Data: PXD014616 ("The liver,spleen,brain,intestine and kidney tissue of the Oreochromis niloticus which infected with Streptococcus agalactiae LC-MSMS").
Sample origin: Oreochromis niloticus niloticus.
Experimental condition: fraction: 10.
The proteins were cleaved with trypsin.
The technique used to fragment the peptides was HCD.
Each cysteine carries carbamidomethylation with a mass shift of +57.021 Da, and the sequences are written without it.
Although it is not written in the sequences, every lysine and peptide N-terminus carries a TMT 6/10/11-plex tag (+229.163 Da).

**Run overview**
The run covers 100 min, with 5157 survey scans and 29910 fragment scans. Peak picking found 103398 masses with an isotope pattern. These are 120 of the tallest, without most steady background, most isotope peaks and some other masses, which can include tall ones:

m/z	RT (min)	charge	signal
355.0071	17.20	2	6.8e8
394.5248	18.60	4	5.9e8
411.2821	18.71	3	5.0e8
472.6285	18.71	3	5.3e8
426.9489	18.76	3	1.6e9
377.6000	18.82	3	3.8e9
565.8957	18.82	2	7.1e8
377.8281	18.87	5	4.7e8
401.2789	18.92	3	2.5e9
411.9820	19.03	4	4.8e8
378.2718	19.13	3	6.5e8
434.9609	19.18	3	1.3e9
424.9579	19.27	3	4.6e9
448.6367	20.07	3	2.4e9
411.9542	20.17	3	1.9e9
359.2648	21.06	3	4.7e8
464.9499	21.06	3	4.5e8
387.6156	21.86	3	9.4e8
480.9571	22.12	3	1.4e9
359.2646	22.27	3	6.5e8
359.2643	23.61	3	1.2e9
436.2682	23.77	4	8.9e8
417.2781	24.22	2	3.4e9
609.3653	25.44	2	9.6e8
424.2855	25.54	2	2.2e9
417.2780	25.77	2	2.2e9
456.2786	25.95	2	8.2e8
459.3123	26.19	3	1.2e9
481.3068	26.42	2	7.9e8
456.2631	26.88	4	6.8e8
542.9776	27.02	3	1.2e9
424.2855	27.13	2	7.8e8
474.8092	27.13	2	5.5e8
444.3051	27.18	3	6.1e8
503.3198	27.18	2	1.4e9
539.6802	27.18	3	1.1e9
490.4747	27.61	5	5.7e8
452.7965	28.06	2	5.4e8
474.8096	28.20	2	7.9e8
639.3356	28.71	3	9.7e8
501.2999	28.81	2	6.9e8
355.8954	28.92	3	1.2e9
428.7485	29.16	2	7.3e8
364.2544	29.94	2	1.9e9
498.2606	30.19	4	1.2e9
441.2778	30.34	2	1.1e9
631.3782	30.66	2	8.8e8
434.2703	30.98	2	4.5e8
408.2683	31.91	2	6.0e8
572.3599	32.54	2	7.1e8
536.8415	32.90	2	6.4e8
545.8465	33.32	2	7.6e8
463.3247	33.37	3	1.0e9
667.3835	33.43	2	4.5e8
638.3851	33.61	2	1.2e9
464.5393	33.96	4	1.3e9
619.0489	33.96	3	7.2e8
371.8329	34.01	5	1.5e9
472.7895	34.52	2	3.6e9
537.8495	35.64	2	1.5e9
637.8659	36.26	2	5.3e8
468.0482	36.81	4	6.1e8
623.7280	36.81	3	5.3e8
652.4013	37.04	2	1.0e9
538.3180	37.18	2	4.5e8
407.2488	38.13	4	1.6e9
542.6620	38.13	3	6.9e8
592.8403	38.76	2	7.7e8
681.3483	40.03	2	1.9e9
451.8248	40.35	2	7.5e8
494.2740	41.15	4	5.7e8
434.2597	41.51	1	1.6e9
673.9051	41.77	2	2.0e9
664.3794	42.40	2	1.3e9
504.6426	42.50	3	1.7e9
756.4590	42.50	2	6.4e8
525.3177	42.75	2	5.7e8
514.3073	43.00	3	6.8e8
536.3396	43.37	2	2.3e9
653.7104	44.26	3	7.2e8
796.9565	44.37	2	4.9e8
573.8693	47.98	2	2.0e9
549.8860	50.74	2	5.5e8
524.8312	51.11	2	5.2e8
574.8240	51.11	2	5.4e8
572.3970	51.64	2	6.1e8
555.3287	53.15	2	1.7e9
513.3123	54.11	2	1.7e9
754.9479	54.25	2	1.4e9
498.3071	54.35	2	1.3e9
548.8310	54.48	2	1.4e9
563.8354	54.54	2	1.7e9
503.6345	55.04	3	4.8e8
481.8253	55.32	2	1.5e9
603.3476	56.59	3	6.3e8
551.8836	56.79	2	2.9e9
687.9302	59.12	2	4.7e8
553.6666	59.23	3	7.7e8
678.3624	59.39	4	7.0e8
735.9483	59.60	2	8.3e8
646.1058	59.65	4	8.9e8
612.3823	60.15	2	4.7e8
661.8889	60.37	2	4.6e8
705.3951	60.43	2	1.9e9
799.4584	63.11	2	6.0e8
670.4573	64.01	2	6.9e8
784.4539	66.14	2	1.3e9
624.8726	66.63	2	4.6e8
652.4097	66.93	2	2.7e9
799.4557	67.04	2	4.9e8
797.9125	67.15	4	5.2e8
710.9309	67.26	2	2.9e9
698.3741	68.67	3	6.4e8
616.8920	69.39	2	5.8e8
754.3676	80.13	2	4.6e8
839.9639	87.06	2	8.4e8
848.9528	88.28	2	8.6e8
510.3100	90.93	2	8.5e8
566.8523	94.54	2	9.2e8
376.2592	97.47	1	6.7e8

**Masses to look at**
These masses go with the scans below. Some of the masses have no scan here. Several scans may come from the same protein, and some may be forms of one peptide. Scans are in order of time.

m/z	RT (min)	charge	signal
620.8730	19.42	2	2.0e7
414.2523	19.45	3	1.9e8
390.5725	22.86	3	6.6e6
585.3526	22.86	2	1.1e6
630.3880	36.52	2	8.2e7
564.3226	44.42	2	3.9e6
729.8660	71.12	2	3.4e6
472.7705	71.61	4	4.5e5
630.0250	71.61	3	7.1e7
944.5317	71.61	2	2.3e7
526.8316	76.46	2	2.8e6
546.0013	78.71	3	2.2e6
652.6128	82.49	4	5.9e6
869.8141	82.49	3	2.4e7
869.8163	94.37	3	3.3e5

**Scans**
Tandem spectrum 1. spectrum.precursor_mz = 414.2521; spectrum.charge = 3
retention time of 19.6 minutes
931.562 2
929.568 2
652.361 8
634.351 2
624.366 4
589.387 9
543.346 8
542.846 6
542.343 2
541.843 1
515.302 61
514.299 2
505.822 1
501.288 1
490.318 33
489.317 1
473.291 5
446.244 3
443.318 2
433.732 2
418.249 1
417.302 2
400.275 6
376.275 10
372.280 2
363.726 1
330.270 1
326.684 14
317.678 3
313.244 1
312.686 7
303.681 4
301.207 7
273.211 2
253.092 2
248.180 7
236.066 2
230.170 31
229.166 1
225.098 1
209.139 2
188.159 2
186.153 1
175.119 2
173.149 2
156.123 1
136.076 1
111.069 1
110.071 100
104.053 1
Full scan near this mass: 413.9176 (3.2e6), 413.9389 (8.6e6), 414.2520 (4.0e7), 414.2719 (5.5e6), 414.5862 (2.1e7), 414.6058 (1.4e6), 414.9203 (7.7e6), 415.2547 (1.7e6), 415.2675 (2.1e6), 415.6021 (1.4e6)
Best match: AVDHVNK, 99%
Peak labels: 110.071 Imm-H; 225.098 int(DH-CO); 230.170 tag ion; 253.092 int(DH); 273.211 a_1; 301.207 b_1; 317.678 b_4-H2O^2; 326.684 b_4^2; 363.726 y_4^2; 372.280 a_2; 376.275 y_1; 400.275 b_2; 473.291 y_2-NH3; 490.318 y_2; 515.302 b_3; 589.387 y_3; 624.366 a_4; 634.351 b_4-H2O; 652.361 b_4

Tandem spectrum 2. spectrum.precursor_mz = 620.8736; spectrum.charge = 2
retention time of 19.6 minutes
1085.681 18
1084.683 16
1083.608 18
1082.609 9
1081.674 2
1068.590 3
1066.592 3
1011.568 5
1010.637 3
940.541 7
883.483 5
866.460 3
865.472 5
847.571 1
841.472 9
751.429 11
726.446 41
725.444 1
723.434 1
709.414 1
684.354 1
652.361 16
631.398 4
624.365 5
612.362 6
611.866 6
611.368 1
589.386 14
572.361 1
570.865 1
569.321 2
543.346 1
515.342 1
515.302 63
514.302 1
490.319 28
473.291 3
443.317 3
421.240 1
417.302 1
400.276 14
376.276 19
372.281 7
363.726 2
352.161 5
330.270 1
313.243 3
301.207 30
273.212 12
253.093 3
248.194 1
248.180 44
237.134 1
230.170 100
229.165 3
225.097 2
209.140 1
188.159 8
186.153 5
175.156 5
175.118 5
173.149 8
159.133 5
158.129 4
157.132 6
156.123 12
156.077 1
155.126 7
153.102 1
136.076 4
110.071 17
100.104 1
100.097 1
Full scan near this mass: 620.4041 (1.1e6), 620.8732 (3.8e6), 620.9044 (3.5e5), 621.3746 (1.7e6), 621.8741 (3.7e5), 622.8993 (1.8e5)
Same neutral mass as scan 1, at another charge and at about the same time. Recurring here: that scan's b_1, b_2, b_3, b_4, y_1, y_2, y_3 and y_4^2.
Best match: AVDHVNK, 99%
Peak labels: 110.071 Imm-H; 209.140 int(HV-CO); 225.097 int(DH-CO); 230.170 tag ion; 237.134 int(HV); 253.093 int(DH); 273.212 a_1; 301.207 b_1; 352.161 int(VDH); 363.726 y_4^2; 372.281 a_2; 376.276 y_1; 400.276 b_2; 421.240 y_5^2; 473.291 y_2-NH3; 490.319 y_2; 515.302 b_3; 572.361 y_3-NH3; 589.386 y_3; 611.866 p-H2O^2; 612.362 p-NH3^2; 624.365 a_4; 652.361 b_4; 709.414 y_4-NH3; 723.434 a_5; 726.446 y_4; 751.429 b_5; 841.472 y_5; 865.472 b_6; 940.541 y_6

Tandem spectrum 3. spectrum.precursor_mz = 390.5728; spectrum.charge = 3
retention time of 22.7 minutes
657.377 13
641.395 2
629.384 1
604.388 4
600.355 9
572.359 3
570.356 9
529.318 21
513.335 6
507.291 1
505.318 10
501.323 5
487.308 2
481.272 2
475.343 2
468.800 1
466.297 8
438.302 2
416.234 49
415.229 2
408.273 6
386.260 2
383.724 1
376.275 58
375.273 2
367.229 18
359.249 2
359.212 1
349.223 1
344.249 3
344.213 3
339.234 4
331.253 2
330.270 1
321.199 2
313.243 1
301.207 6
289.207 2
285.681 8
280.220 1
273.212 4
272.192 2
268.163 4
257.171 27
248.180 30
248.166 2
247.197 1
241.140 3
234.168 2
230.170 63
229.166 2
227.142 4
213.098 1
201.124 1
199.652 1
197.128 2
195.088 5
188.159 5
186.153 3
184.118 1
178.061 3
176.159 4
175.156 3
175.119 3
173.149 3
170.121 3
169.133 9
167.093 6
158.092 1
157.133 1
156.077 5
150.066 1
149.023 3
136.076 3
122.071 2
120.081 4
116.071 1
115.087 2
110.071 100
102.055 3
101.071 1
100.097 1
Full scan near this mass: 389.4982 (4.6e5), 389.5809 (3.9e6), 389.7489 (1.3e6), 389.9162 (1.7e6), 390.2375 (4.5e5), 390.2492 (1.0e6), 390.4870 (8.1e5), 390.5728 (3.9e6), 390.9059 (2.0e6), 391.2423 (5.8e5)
Best match: ADLAGHK, 98%
Peak labels: 110.071 Imm-H; 167.093 int(GH-CO); 195.088 int(GH); 230.170 tag ion; 257.171 y_2^2; 273.212 a_1; 285.681 y_3^2; 301.207 b_1; 321.199 y_4^2; 359.249 y_1-NH3; 376.275 y_1; 416.234 b_2; 501.323 a_3; 513.335 y_2; 529.318 b_3; 570.356 y_3; 572.359 a_4; 600.355 b_4; 629.384 a_5; 641.395 y_4; 657.377 b_5

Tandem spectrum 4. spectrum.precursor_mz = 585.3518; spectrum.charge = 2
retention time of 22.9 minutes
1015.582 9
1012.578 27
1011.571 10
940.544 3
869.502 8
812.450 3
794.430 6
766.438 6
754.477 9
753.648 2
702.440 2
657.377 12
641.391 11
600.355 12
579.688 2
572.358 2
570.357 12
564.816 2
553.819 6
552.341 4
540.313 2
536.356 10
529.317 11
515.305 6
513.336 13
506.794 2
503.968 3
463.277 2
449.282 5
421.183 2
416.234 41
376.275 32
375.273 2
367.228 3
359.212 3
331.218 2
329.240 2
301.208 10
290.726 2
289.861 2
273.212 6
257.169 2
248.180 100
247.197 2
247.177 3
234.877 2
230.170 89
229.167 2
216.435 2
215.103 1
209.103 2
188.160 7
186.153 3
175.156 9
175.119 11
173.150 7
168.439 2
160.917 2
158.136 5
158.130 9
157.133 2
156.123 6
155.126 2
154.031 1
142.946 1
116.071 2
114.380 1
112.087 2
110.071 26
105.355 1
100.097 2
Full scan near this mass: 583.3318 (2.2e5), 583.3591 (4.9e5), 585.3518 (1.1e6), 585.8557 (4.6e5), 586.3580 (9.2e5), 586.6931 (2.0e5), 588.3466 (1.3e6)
Same neutral mass as scan 3, at another charge and at about the same time. Recurring here: scan 3's b_2, b_3, b_4, b_5, y_1, y_2, y_3 and y_4.
Best match: ADLAGHK, 99%
Peak labels: 110.071 Imm-H; 230.170 tag ion; 273.212 a_1; 301.208 b_1; 376.275 y_1; 416.234 b_2; 513.336 y_2; 529.317 b_3; 570.357 y_3; 572.358 a_4; 600.355 b_4; 641.391 y_4; 657.377 b_5; 754.477 y_5; 766.438 a_6; 794.430 b_6; 869.502 y_6

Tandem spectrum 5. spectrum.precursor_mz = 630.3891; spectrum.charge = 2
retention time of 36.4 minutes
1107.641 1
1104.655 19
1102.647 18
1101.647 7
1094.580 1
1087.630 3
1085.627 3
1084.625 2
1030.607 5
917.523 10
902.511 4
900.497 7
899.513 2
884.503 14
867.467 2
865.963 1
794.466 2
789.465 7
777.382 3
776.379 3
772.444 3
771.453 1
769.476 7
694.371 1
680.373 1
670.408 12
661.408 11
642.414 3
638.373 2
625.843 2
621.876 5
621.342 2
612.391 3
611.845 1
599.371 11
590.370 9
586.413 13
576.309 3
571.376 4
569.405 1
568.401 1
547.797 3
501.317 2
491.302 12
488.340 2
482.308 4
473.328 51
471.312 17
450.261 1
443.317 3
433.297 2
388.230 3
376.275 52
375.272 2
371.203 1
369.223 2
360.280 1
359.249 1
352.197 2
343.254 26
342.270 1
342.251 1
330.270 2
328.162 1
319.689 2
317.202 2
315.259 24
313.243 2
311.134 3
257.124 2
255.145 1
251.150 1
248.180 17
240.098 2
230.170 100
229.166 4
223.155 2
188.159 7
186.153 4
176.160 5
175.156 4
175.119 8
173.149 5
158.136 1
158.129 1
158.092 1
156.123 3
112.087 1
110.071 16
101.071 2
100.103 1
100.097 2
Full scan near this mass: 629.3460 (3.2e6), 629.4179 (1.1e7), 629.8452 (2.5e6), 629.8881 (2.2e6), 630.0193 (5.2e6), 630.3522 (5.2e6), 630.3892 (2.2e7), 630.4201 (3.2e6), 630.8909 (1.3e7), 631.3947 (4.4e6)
Best match: IQQAVDK, 99%
Peak labels: 101.071 Imm-Q; 230.170 tag ion; 315.259 a_1; 328.162 int(QQA); 343.254 b_1; 359.249 y_1-NH3; 376.275 y_1; 443.317 a_2; 450.261 y_6-H2O^2; 471.312 b_2; 491.302 y_2; 571.376 a_3; 590.370 y_3; 599.371 b_3; 621.876 p-NH3^2; 642.414 a_4; 661.408 y_4; 670.408 b_4; 769.476 b_5; 771.453 y_5-H2O; 772.444 y_5-NH3; 789.465 y_5; 884.503 b_6; 899.513 y_6-H2O; 900.497 y_6-NH3; 917.523 y_6

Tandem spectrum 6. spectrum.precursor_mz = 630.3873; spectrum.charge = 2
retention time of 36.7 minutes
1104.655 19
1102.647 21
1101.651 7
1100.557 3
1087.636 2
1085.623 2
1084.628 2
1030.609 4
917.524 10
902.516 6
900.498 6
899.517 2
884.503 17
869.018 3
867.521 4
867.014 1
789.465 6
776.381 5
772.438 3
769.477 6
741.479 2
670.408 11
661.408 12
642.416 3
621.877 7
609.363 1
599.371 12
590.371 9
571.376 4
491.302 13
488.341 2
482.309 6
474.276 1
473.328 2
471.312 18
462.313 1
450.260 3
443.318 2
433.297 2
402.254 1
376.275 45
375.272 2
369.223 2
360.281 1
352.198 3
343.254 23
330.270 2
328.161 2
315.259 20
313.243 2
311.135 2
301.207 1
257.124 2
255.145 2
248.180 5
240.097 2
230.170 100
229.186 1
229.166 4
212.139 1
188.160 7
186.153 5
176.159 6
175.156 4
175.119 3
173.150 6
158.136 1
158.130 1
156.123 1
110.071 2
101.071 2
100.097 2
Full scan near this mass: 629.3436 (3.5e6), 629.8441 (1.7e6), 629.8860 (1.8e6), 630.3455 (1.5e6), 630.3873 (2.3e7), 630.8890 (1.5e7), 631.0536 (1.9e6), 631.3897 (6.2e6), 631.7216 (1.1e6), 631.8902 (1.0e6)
The same precursor as scan 5 and at about the same time. Recurring here: that scan's b_5, b_6, y_1, y_2, y_3, y_4, y_5 and y_6.
Best match: IQQAVDK, 99%
Peak labels: 101.071 Imm-Q; 230.170 tag ion; 257.124 int(QQ); 315.259 a_1; 328.161 int(QQA); 343.254 b_1; 376.275 y_1; 443.318 a_2; 450.260 y_6-H2O^2; 471.312 b_2; 474.276 y_2-NH3; 491.302 y_2; 571.376 a_3; 590.371 y_3; 599.371 b_3; 621.877 p-NH3^2; 642.416 a_4; 661.408 y_4; 670.408 b_4; 741.479 a_5; 769.477 b_5; 772.438 y_5-NH3; 789.465 y_5; 884.503 b_6; 899.517 y_6-H2O; 900.498 y_6-NH3; 917.524 y_6

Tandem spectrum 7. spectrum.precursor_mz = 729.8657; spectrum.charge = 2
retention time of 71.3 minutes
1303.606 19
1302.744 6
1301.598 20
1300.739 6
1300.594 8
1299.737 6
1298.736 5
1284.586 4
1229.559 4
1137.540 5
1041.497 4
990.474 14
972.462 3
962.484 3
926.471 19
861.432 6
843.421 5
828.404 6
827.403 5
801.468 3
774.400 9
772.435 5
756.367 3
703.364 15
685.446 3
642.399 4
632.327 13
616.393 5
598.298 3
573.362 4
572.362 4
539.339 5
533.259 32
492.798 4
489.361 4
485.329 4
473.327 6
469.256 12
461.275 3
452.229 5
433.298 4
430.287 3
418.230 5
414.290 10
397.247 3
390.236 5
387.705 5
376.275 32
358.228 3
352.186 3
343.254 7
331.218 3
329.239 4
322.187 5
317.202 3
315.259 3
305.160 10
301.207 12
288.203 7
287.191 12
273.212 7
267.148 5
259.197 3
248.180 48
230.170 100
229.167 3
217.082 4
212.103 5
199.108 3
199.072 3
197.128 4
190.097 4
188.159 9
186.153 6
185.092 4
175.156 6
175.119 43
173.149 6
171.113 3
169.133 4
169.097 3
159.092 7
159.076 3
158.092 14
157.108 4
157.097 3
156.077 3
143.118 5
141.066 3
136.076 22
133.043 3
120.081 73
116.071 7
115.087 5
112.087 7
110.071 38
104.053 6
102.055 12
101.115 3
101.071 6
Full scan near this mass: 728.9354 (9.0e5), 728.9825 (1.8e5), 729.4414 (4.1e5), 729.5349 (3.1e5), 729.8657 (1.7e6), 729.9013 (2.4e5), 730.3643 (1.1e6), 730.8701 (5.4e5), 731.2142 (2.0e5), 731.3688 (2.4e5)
Best match: GMDVAASEFFR, 99%
Peak labels: 102.055 Imm-E; 104.053 Imm-M; 112.087 Imm-R-NH3; 120.081 Imm-F; 157.108 y_1-H2O; 158.092 y_1-NH3; 175.119 y_1; 230.170 tag ion; 259.197 a_1; 287.191 b_1; 305.160 y_2-NH3; 322.187 y_2; 390.236 a_2; 418.230 b_2; 452.229 y_3-NH3; 469.256 y_3; 533.259 b_3; 598.298 y_4; 632.327 b_4; 703.364 b_5; 756.367 y_6; 774.400 b_6; 827.403 y_7; 843.421 b_7-H2O; 861.432 b_7; 926.471 y_8; 962.484 a_8; 972.462 b_8-H2O; 990.474 b_8; 1041.497 y_9; 1137.540 b_9

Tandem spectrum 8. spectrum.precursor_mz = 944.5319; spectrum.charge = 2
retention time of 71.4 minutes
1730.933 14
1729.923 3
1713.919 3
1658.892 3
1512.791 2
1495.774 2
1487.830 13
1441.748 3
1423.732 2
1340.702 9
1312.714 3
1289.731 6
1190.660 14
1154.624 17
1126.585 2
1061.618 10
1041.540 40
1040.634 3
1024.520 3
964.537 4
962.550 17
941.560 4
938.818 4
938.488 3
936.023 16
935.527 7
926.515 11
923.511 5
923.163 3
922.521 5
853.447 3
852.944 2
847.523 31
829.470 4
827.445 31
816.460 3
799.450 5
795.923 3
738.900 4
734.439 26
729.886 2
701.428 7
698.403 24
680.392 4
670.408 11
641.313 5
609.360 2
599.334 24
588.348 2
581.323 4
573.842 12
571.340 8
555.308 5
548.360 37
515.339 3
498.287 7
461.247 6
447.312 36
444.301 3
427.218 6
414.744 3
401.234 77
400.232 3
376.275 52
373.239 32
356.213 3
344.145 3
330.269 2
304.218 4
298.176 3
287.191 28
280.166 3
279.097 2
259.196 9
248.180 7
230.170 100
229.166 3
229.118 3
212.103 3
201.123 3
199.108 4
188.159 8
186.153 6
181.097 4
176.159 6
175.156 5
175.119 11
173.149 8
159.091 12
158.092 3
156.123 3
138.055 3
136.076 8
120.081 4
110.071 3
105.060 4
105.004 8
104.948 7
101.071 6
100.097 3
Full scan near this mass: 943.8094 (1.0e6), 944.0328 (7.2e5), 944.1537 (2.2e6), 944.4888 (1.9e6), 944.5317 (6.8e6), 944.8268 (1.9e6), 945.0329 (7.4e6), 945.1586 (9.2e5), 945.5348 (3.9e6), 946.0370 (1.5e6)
Best match: GNPTVEVDLWTAK, 99%
Peak labels: 159.091 Imm-W; 181.097 int(PT-H2O); 199.108 int(PT); 201.123 int(TV); 212.103 int(NP); 229.118 int(VE); 230.170 tag ion; 259.196 a_1; 280.166 int(PTV-H2O); 287.191 b_1; 298.176 int(PTV); 344.145 int(EVD); 373.239 a_2; 376.275 y_1; 401.234 b_2; 427.218 int(PTVE); 447.312 y_2; 498.287 b_3; 548.360 y_3; 571.340 a_4; 581.323 b_4-H2O; 599.334 b_4; 641.313 int(PTVEVD); 670.408 a_5; 680.392 b_5-H2O; 698.403 b_5; 734.439 y_4; 799.450 a_6; 827.445 b_6; 847.523 y_5; 926.515 b_7; 935.527 p-H2O^2; 936.023 p-NH3^2; 962.550 y_6; 1024.520 b_8-NH3; 1041.540 b_8; 1061.618 y_7; 1154.624 b_9; 1190.660 y_8; 1289.731 y_9; 1312.714 a_10; 1340.702 b_10; 1423.732 b_11-H2O; 1441.748 b_11; 1487.830 y_11; 1495.774 b_12-NH3; 1512.791 b_12

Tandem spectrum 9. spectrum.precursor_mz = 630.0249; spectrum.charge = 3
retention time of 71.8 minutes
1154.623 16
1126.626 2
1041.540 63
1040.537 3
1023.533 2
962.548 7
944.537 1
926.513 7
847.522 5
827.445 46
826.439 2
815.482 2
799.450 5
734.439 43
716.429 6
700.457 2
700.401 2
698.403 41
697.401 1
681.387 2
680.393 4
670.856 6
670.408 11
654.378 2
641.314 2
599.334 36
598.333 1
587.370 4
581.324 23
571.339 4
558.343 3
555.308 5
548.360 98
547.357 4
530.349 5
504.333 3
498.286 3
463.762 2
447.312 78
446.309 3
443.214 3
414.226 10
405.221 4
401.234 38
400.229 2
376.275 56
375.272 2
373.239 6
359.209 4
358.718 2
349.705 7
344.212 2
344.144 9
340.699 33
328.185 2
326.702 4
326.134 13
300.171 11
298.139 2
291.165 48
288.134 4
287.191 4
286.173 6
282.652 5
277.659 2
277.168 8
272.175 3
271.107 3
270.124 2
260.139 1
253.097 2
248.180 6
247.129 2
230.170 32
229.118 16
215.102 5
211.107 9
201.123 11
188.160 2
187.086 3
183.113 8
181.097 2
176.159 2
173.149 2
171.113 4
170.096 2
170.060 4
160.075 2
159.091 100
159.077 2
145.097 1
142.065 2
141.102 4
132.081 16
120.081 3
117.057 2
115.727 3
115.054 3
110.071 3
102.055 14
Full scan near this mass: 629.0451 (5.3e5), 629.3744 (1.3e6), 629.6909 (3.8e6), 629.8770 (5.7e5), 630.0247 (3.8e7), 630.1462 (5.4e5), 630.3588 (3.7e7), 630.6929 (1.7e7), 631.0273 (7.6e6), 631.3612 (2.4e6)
Same neutral mass as scan 8, in a different charge state and at about the same time. The peaks in common include scan 8's b_8, b_9, y_1, y_2, y_3, y_4, y_5 and y_6.
Best match: GNPTVEVDLWTAK, 99%
Peak labels: 102.055 Imm-E; 159.091 Imm-W; 183.113 int(TV-H2O); 201.123 int(TV); 211.107 int(VE-H2O); 215.102 int(VD); 229.118 int(VE); 230.170 tag ion; 260.139 int(WT-CO); 270.124 int(WT-H2O); 272.175 int(LW-CO); 287.191 b_1; 288.134 int(WT); 300.171 int(LW); 326.134 int(EVD-H2O); 328.185 int(VEV); 344.144 int(EVD); 358.718 y_4-H2O^2; 359.209 y_4-NH3^2; 373.239 a_2; 376.275 y_1; 401.234 b_2; 443.214 int(VEVD); 447.312 y_2; 498.286 b_3; 530.349 y_3-H2O; 548.360 y_3; 571.339 a_4; 581.324 b_4-H2O; 599.334 b_4; 641.314 int(PTVEVD); 670.408 a_5; 680.393 b_5-H2O; 698.403 b_5; 716.429 y_4-H2O; 734.439 y_4; 799.450 a_6; 827.445 b_6; 847.522 y_5; 926.513 b_7; 944.537 y_6-H2O; 962.548 y_6; 1023.533 b_8-H2O; 1041.540 b_8; 1126.626 a_9; 1154.623 b_9

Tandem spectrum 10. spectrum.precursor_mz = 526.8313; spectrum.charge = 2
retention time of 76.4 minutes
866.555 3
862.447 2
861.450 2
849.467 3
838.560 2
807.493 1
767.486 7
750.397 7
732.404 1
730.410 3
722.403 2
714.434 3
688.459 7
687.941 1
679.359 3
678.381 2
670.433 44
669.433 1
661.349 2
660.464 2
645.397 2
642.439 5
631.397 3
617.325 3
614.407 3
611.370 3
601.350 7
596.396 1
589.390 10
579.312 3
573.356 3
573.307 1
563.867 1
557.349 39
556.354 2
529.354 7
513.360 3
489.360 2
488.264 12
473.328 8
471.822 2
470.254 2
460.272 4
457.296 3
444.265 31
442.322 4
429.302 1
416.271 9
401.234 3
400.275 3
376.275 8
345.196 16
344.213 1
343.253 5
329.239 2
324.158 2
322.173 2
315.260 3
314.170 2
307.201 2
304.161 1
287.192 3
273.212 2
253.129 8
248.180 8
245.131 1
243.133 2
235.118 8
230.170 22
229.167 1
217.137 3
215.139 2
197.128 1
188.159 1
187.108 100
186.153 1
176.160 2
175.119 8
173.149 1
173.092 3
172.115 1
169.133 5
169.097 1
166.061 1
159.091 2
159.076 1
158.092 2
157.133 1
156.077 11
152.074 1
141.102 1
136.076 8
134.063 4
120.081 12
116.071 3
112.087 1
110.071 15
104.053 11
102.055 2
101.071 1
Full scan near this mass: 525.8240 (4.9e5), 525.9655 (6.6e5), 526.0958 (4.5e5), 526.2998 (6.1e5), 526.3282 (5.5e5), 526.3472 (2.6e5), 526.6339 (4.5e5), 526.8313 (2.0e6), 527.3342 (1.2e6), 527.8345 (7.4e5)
Best match: DVILPVPA, 95%
Peak labels: 169.097 y_2-H2O; 169.133 int(PV-CO); 187.108 y_2; 197.128 int(PV); 230.170 tag ion; 345.196 b_1; 416.271 a_2; 444.265 b_2; 529.354 a_3; 557.349 b_3; 642.439 a_4; 670.433 b_4; 767.486 b_5; 838.560 a_6; 866.555 b_6

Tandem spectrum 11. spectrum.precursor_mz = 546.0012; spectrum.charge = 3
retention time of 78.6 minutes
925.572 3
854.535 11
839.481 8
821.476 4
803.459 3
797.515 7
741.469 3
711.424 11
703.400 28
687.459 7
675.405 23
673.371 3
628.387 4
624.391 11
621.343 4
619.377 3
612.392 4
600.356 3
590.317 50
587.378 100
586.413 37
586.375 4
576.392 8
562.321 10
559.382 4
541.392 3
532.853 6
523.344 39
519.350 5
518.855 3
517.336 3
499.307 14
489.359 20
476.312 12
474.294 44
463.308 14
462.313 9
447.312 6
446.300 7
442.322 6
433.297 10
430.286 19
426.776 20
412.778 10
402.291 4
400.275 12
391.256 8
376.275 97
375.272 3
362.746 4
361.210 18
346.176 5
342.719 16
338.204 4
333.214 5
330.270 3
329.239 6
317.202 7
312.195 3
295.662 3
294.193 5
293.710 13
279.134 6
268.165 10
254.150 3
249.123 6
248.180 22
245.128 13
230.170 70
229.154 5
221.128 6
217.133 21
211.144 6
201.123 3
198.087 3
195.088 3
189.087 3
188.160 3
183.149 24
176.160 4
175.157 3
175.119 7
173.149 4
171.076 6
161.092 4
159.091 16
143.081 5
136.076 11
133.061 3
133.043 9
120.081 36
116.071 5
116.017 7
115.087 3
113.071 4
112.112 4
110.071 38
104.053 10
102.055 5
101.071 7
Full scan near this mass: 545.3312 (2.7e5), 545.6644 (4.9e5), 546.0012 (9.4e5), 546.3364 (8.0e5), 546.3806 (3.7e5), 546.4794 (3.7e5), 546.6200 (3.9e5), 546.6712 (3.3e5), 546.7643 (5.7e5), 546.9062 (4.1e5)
Best match: MILPIGASTFK, 99%
Peak labels: 104.053 Imm-M; 120.081 Imm-F; 230.170 tag ion; 268.165 int(PIG); 333.214 a_1; 361.210 b_1; 376.275 y_1; 446.300 a_2; 474.294 b_2; 523.344 y_2; 559.382 a_3; 587.378 b_3; 624.391 y_3; 711.424 y_4; 797.515 b_5; 821.476 y_6-H2O; 839.481 y_6; 854.535 b_6; 925.572 b_7

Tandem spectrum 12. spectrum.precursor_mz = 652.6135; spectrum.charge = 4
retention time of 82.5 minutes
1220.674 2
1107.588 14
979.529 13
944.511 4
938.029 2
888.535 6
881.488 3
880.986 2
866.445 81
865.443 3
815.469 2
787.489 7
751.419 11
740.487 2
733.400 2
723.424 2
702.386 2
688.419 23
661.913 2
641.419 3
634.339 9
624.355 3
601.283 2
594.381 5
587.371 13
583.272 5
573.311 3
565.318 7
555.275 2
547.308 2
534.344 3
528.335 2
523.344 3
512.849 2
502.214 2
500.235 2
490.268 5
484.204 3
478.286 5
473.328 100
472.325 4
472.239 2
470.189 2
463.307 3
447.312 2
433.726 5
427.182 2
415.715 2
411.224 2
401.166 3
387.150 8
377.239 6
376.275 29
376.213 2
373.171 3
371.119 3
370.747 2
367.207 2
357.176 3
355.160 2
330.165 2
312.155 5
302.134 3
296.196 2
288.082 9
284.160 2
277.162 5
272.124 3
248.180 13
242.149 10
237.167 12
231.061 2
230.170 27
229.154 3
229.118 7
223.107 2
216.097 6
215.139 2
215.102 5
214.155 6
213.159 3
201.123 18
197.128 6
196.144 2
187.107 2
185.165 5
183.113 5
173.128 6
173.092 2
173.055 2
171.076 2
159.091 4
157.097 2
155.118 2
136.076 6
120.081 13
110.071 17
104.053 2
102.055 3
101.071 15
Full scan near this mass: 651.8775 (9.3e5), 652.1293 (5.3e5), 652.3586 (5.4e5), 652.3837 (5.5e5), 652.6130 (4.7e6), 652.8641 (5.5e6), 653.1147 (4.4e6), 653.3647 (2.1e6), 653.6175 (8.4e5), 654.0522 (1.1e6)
Best match: FTSSVDIQIVGDDLTVTNPK, 99%
Peak labels: 101.071 Imm-Q; 120.081 Imm-F; 157.097 int(VG); 173.055 int(GD); 173.128 int(TV-CO); 183.113 int(TV-H2O); 185.165 int(IV-CO); 187.107 int(SV); 197.128 int(LT-H2O); 201.123 int(TV); 213.159 int(IV); 214.155 int(IQ-CO); 215.102 int(VD); 215.139 int(LT); 216.097 int(TN); 229.118 int(DI); 230.170 tag ion; 231.061 int(DD); 237.167 y_2^2; 242.149 int(IQ); 272.124 int(VGD); 288.082 int(GDD); 302.134 int(SVD); 312.155 int(DLT-H2O); 330.165 int(DLT); 357.176 int(DIQ); 376.275 y_1; 377.239 b_1; 387.150 int(VGDD); 401.166 int(GDDL); 473.328 y_2; 478.286 b_2; 547.308 b_3-H2O; 565.318 b_3; 587.371 y_3; 634.339 b_4-H2O; 688.419 y_4; 723.424 a_5; 751.419 b_5; 787.489 y_5; 866.445 b_6; 888.535 y_6; 979.529 b_7; 1107.588 b_8; 1220.674 b_9

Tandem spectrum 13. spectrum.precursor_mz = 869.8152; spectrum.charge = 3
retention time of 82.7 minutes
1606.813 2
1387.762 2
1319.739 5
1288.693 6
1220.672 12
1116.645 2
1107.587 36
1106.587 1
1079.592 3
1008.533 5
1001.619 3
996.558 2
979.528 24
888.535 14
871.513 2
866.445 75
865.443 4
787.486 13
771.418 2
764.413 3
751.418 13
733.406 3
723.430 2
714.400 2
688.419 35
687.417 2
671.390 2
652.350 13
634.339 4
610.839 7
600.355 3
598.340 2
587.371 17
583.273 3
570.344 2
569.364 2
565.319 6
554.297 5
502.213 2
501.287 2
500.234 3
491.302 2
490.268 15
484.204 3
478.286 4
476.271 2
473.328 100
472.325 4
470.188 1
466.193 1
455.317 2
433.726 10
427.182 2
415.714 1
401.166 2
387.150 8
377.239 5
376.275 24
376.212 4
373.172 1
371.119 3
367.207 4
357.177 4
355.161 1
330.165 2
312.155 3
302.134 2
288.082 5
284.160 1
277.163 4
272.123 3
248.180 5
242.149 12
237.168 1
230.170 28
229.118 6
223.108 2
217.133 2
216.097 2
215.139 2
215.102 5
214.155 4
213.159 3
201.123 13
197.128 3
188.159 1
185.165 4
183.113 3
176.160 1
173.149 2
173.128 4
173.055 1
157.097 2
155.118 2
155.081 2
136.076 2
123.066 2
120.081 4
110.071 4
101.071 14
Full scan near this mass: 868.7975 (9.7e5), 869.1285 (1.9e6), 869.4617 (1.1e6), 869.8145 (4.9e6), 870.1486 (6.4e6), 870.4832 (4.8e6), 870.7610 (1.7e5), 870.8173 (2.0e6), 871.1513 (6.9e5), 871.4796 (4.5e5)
Same neutral mass as scan 12, at another charge and at about the same time. The peaks in common include that scan's b_9, y_1, y_2, y_2^2, y_3, y_4, y_5 and y_6.
Best match: FTSSVDIQIVGDDLTVTNPK, 99%
Peak labels: 101.071 Imm-Q; 120.081 Imm-F; 157.097 int(VG); 173.055 int(GD); 173.128 int(TV-CO); 183.113 int(TV-H2O); 185.165 int(IV-CO); 197.128 int(LT-H2O); 201.123 int(TV); 213.159 int(IV); 214.155 int(IQ-CO); 215.102 int(VD); 215.139 int(LT); 216.097 int(TN); 229.118 int(DI); 230.170 tag ion; 237.168 y_2^2; 242.149 int(IQ); 272.123 int(VGD); 288.082 int(GDD); 302.134 int(SVD); 312.155 int(DLT-H2O); 330.165 int(DLT); 357.177 int(DIQ); 376.275 y_1; 377.239 b_1; 387.150 int(VGDD); 401.166 int(GDDL); 455.317 y_2-H2O; 473.328 y_2; 478.286 b_2; 565.319 b_3; 569.364 y_3-H2O; 570.344 y_3-NH3; 587.371 y_3; 634.339 b_4-H2O; 652.350 b_4; 671.390 y_4-NH3; 688.419 y_4; 733.406 b_5-H2O; 751.418 b_5; 787.486 y_5; 866.445 b_6; 888.535 y_6; 979.528 b_7; 1001.619 y_7; 1079.592 a_8; 1107.587 b_8; 1116.645 y_8; 1220.672 b_9; 1288.693 y_10; 1319.739 b_10; 1387.762 y_11; 1606.813 b_13

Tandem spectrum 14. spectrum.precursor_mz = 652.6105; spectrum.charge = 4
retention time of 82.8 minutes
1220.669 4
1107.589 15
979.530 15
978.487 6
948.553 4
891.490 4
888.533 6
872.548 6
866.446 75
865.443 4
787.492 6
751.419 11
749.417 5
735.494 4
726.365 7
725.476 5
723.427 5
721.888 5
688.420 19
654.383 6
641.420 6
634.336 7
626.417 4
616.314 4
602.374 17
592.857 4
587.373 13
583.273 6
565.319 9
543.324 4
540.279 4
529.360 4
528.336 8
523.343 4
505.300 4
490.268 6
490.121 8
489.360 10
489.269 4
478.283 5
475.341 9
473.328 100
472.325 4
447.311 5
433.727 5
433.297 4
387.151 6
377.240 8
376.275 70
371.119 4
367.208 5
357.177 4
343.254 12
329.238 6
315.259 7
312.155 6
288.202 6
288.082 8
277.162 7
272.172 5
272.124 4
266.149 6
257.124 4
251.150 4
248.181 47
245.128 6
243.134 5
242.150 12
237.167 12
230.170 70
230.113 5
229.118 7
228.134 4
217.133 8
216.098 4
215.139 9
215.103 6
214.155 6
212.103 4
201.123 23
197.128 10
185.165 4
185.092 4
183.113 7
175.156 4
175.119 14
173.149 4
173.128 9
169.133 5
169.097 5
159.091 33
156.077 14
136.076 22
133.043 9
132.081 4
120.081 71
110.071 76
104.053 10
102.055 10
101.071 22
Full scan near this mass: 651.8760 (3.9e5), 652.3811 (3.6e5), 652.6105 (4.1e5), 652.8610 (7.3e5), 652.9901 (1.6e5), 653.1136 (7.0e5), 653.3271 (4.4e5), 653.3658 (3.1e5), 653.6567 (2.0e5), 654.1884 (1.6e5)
Same neutral mass as scan 13, in a different charge state and at about the same time. The peaks in common include that scan's b_9, y_1, y_2, y_2^2, y_3, y_4, y_5 and y_6.
Best match: FTSSVDIQIVGDDLTVTNPK, 99%
Peak labels: 101.071 Imm-Q; 120.081 Imm-F; 230.170 tag ion; 237.167 y_2^2; 272.124 int(VGD); 288.082 int(GDD); 357.177 int(DIQ); 376.275 y_1; 377.240 b_1; 387.151 int(VGDD); 473.328 y_2; 478.283 b_2; 565.319 b_3; 587.373 y_3; 634.336 b_4-H2O; 688.420 y_4; 723.427 a_5; 751.419 b_5; 787.492 y_5; 866.446 b_6; 888.533 y_6; 979.530 b_7; 1107.589 b_8; 1220.669 b_9

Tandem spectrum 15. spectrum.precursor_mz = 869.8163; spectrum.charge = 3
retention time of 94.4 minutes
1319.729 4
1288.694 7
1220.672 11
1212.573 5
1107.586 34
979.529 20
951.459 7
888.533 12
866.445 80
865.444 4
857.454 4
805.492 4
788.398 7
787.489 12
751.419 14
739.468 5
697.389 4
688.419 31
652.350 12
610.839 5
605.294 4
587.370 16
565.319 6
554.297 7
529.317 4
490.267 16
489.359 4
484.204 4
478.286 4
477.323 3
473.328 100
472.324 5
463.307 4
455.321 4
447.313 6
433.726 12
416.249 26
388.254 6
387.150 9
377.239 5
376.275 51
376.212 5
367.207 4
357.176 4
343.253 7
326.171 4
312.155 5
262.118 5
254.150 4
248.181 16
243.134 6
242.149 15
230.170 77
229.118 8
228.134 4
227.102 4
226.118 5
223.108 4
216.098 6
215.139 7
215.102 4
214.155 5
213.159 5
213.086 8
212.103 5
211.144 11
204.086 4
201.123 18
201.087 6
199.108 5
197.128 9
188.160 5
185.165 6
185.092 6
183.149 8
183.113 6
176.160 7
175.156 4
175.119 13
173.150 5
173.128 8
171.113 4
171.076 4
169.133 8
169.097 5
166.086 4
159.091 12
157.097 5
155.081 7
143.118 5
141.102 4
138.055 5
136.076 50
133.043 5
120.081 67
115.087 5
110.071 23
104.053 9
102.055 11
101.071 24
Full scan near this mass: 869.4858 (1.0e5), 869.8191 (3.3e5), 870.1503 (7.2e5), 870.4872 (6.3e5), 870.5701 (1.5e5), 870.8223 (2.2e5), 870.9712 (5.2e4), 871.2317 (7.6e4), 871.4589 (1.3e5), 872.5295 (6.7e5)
Same neutral mass as scan 12, in a different charge state, but 12 min later. The peaks in common include that scan's b_8, b_9, y_1, y_2, y_3, y_4, y_5 and y_6.
Best match: FTSSVDIQIVGDDLTVTNPK, 99%
Peak labels: 101.071 Imm-Q; 120.081 Imm-F; 157.097 int(VG); 173.128 int(TV-CO); 183.113 int(TV-H2O); 185.165 int(IV-CO); 197.128 int(LT-H2O); 201.123 int(TV); 212.103 int(NP); 213.159 int(IV); 214.155 int(IQ-CO); 215.102 int(VD); 215.139 int(LT); 216.098 int(TN); 229.118 int(DI); 230.170 tag ion; 242.149 int(IQ); 357.176 int(DIQ); 376.275 y_1; 377.239 b_1; 387.150 int(VGDD); 455.321 y_2-H2O; 473.328 y_2; 478.286 b_2; 565.319 b_3; 587.370 y_3; 652.350 b_4; 688.419 y_4; 751.419 b_5; 787.489 y_5; 866.445 b_6; 888.533 y_6; 979.529 b_7; 1107.586 b_8; 1220.672 b_9; 1288.694 y_10; 1319.729 b_10

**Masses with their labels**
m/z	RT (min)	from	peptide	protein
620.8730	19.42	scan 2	AVDHVNK	ENO3
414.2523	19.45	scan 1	AVDHVNK	ENO3
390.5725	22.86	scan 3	ADLAGHK	ENO3
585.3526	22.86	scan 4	ADLAGHK	ENO3
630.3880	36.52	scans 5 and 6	IQQAVDK	ENO3
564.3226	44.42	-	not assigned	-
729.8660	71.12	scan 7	GMDVAASEFFR	ENO3
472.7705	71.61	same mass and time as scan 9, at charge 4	GNPTVEVDLWTAK	ENO3
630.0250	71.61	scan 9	GNPTVEVDLWTAK	ENO3
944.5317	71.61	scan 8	GNPTVEVDLWTAK	ENO3
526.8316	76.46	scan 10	DVILPVPA	ENO3
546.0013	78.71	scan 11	MILPIGASTFK	a variant or close relative of ENO3
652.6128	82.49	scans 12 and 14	FTSSVDIQIVGDDLTVTNPK	ENO3
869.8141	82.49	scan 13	FTSSVDIQIVGDDLTVTNPK	ENO3
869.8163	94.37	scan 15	FTSSVDIQIVGDDLTVTNPK	ENO3

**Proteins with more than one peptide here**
- Scans 1, 2, 3, 4, 5, 6, 7, 8, 9, 10, 11, 12, 13, 14 and 15: 8 peptides of Beta-enolase (ENO3, A0A669C1U1) or of its close relatives.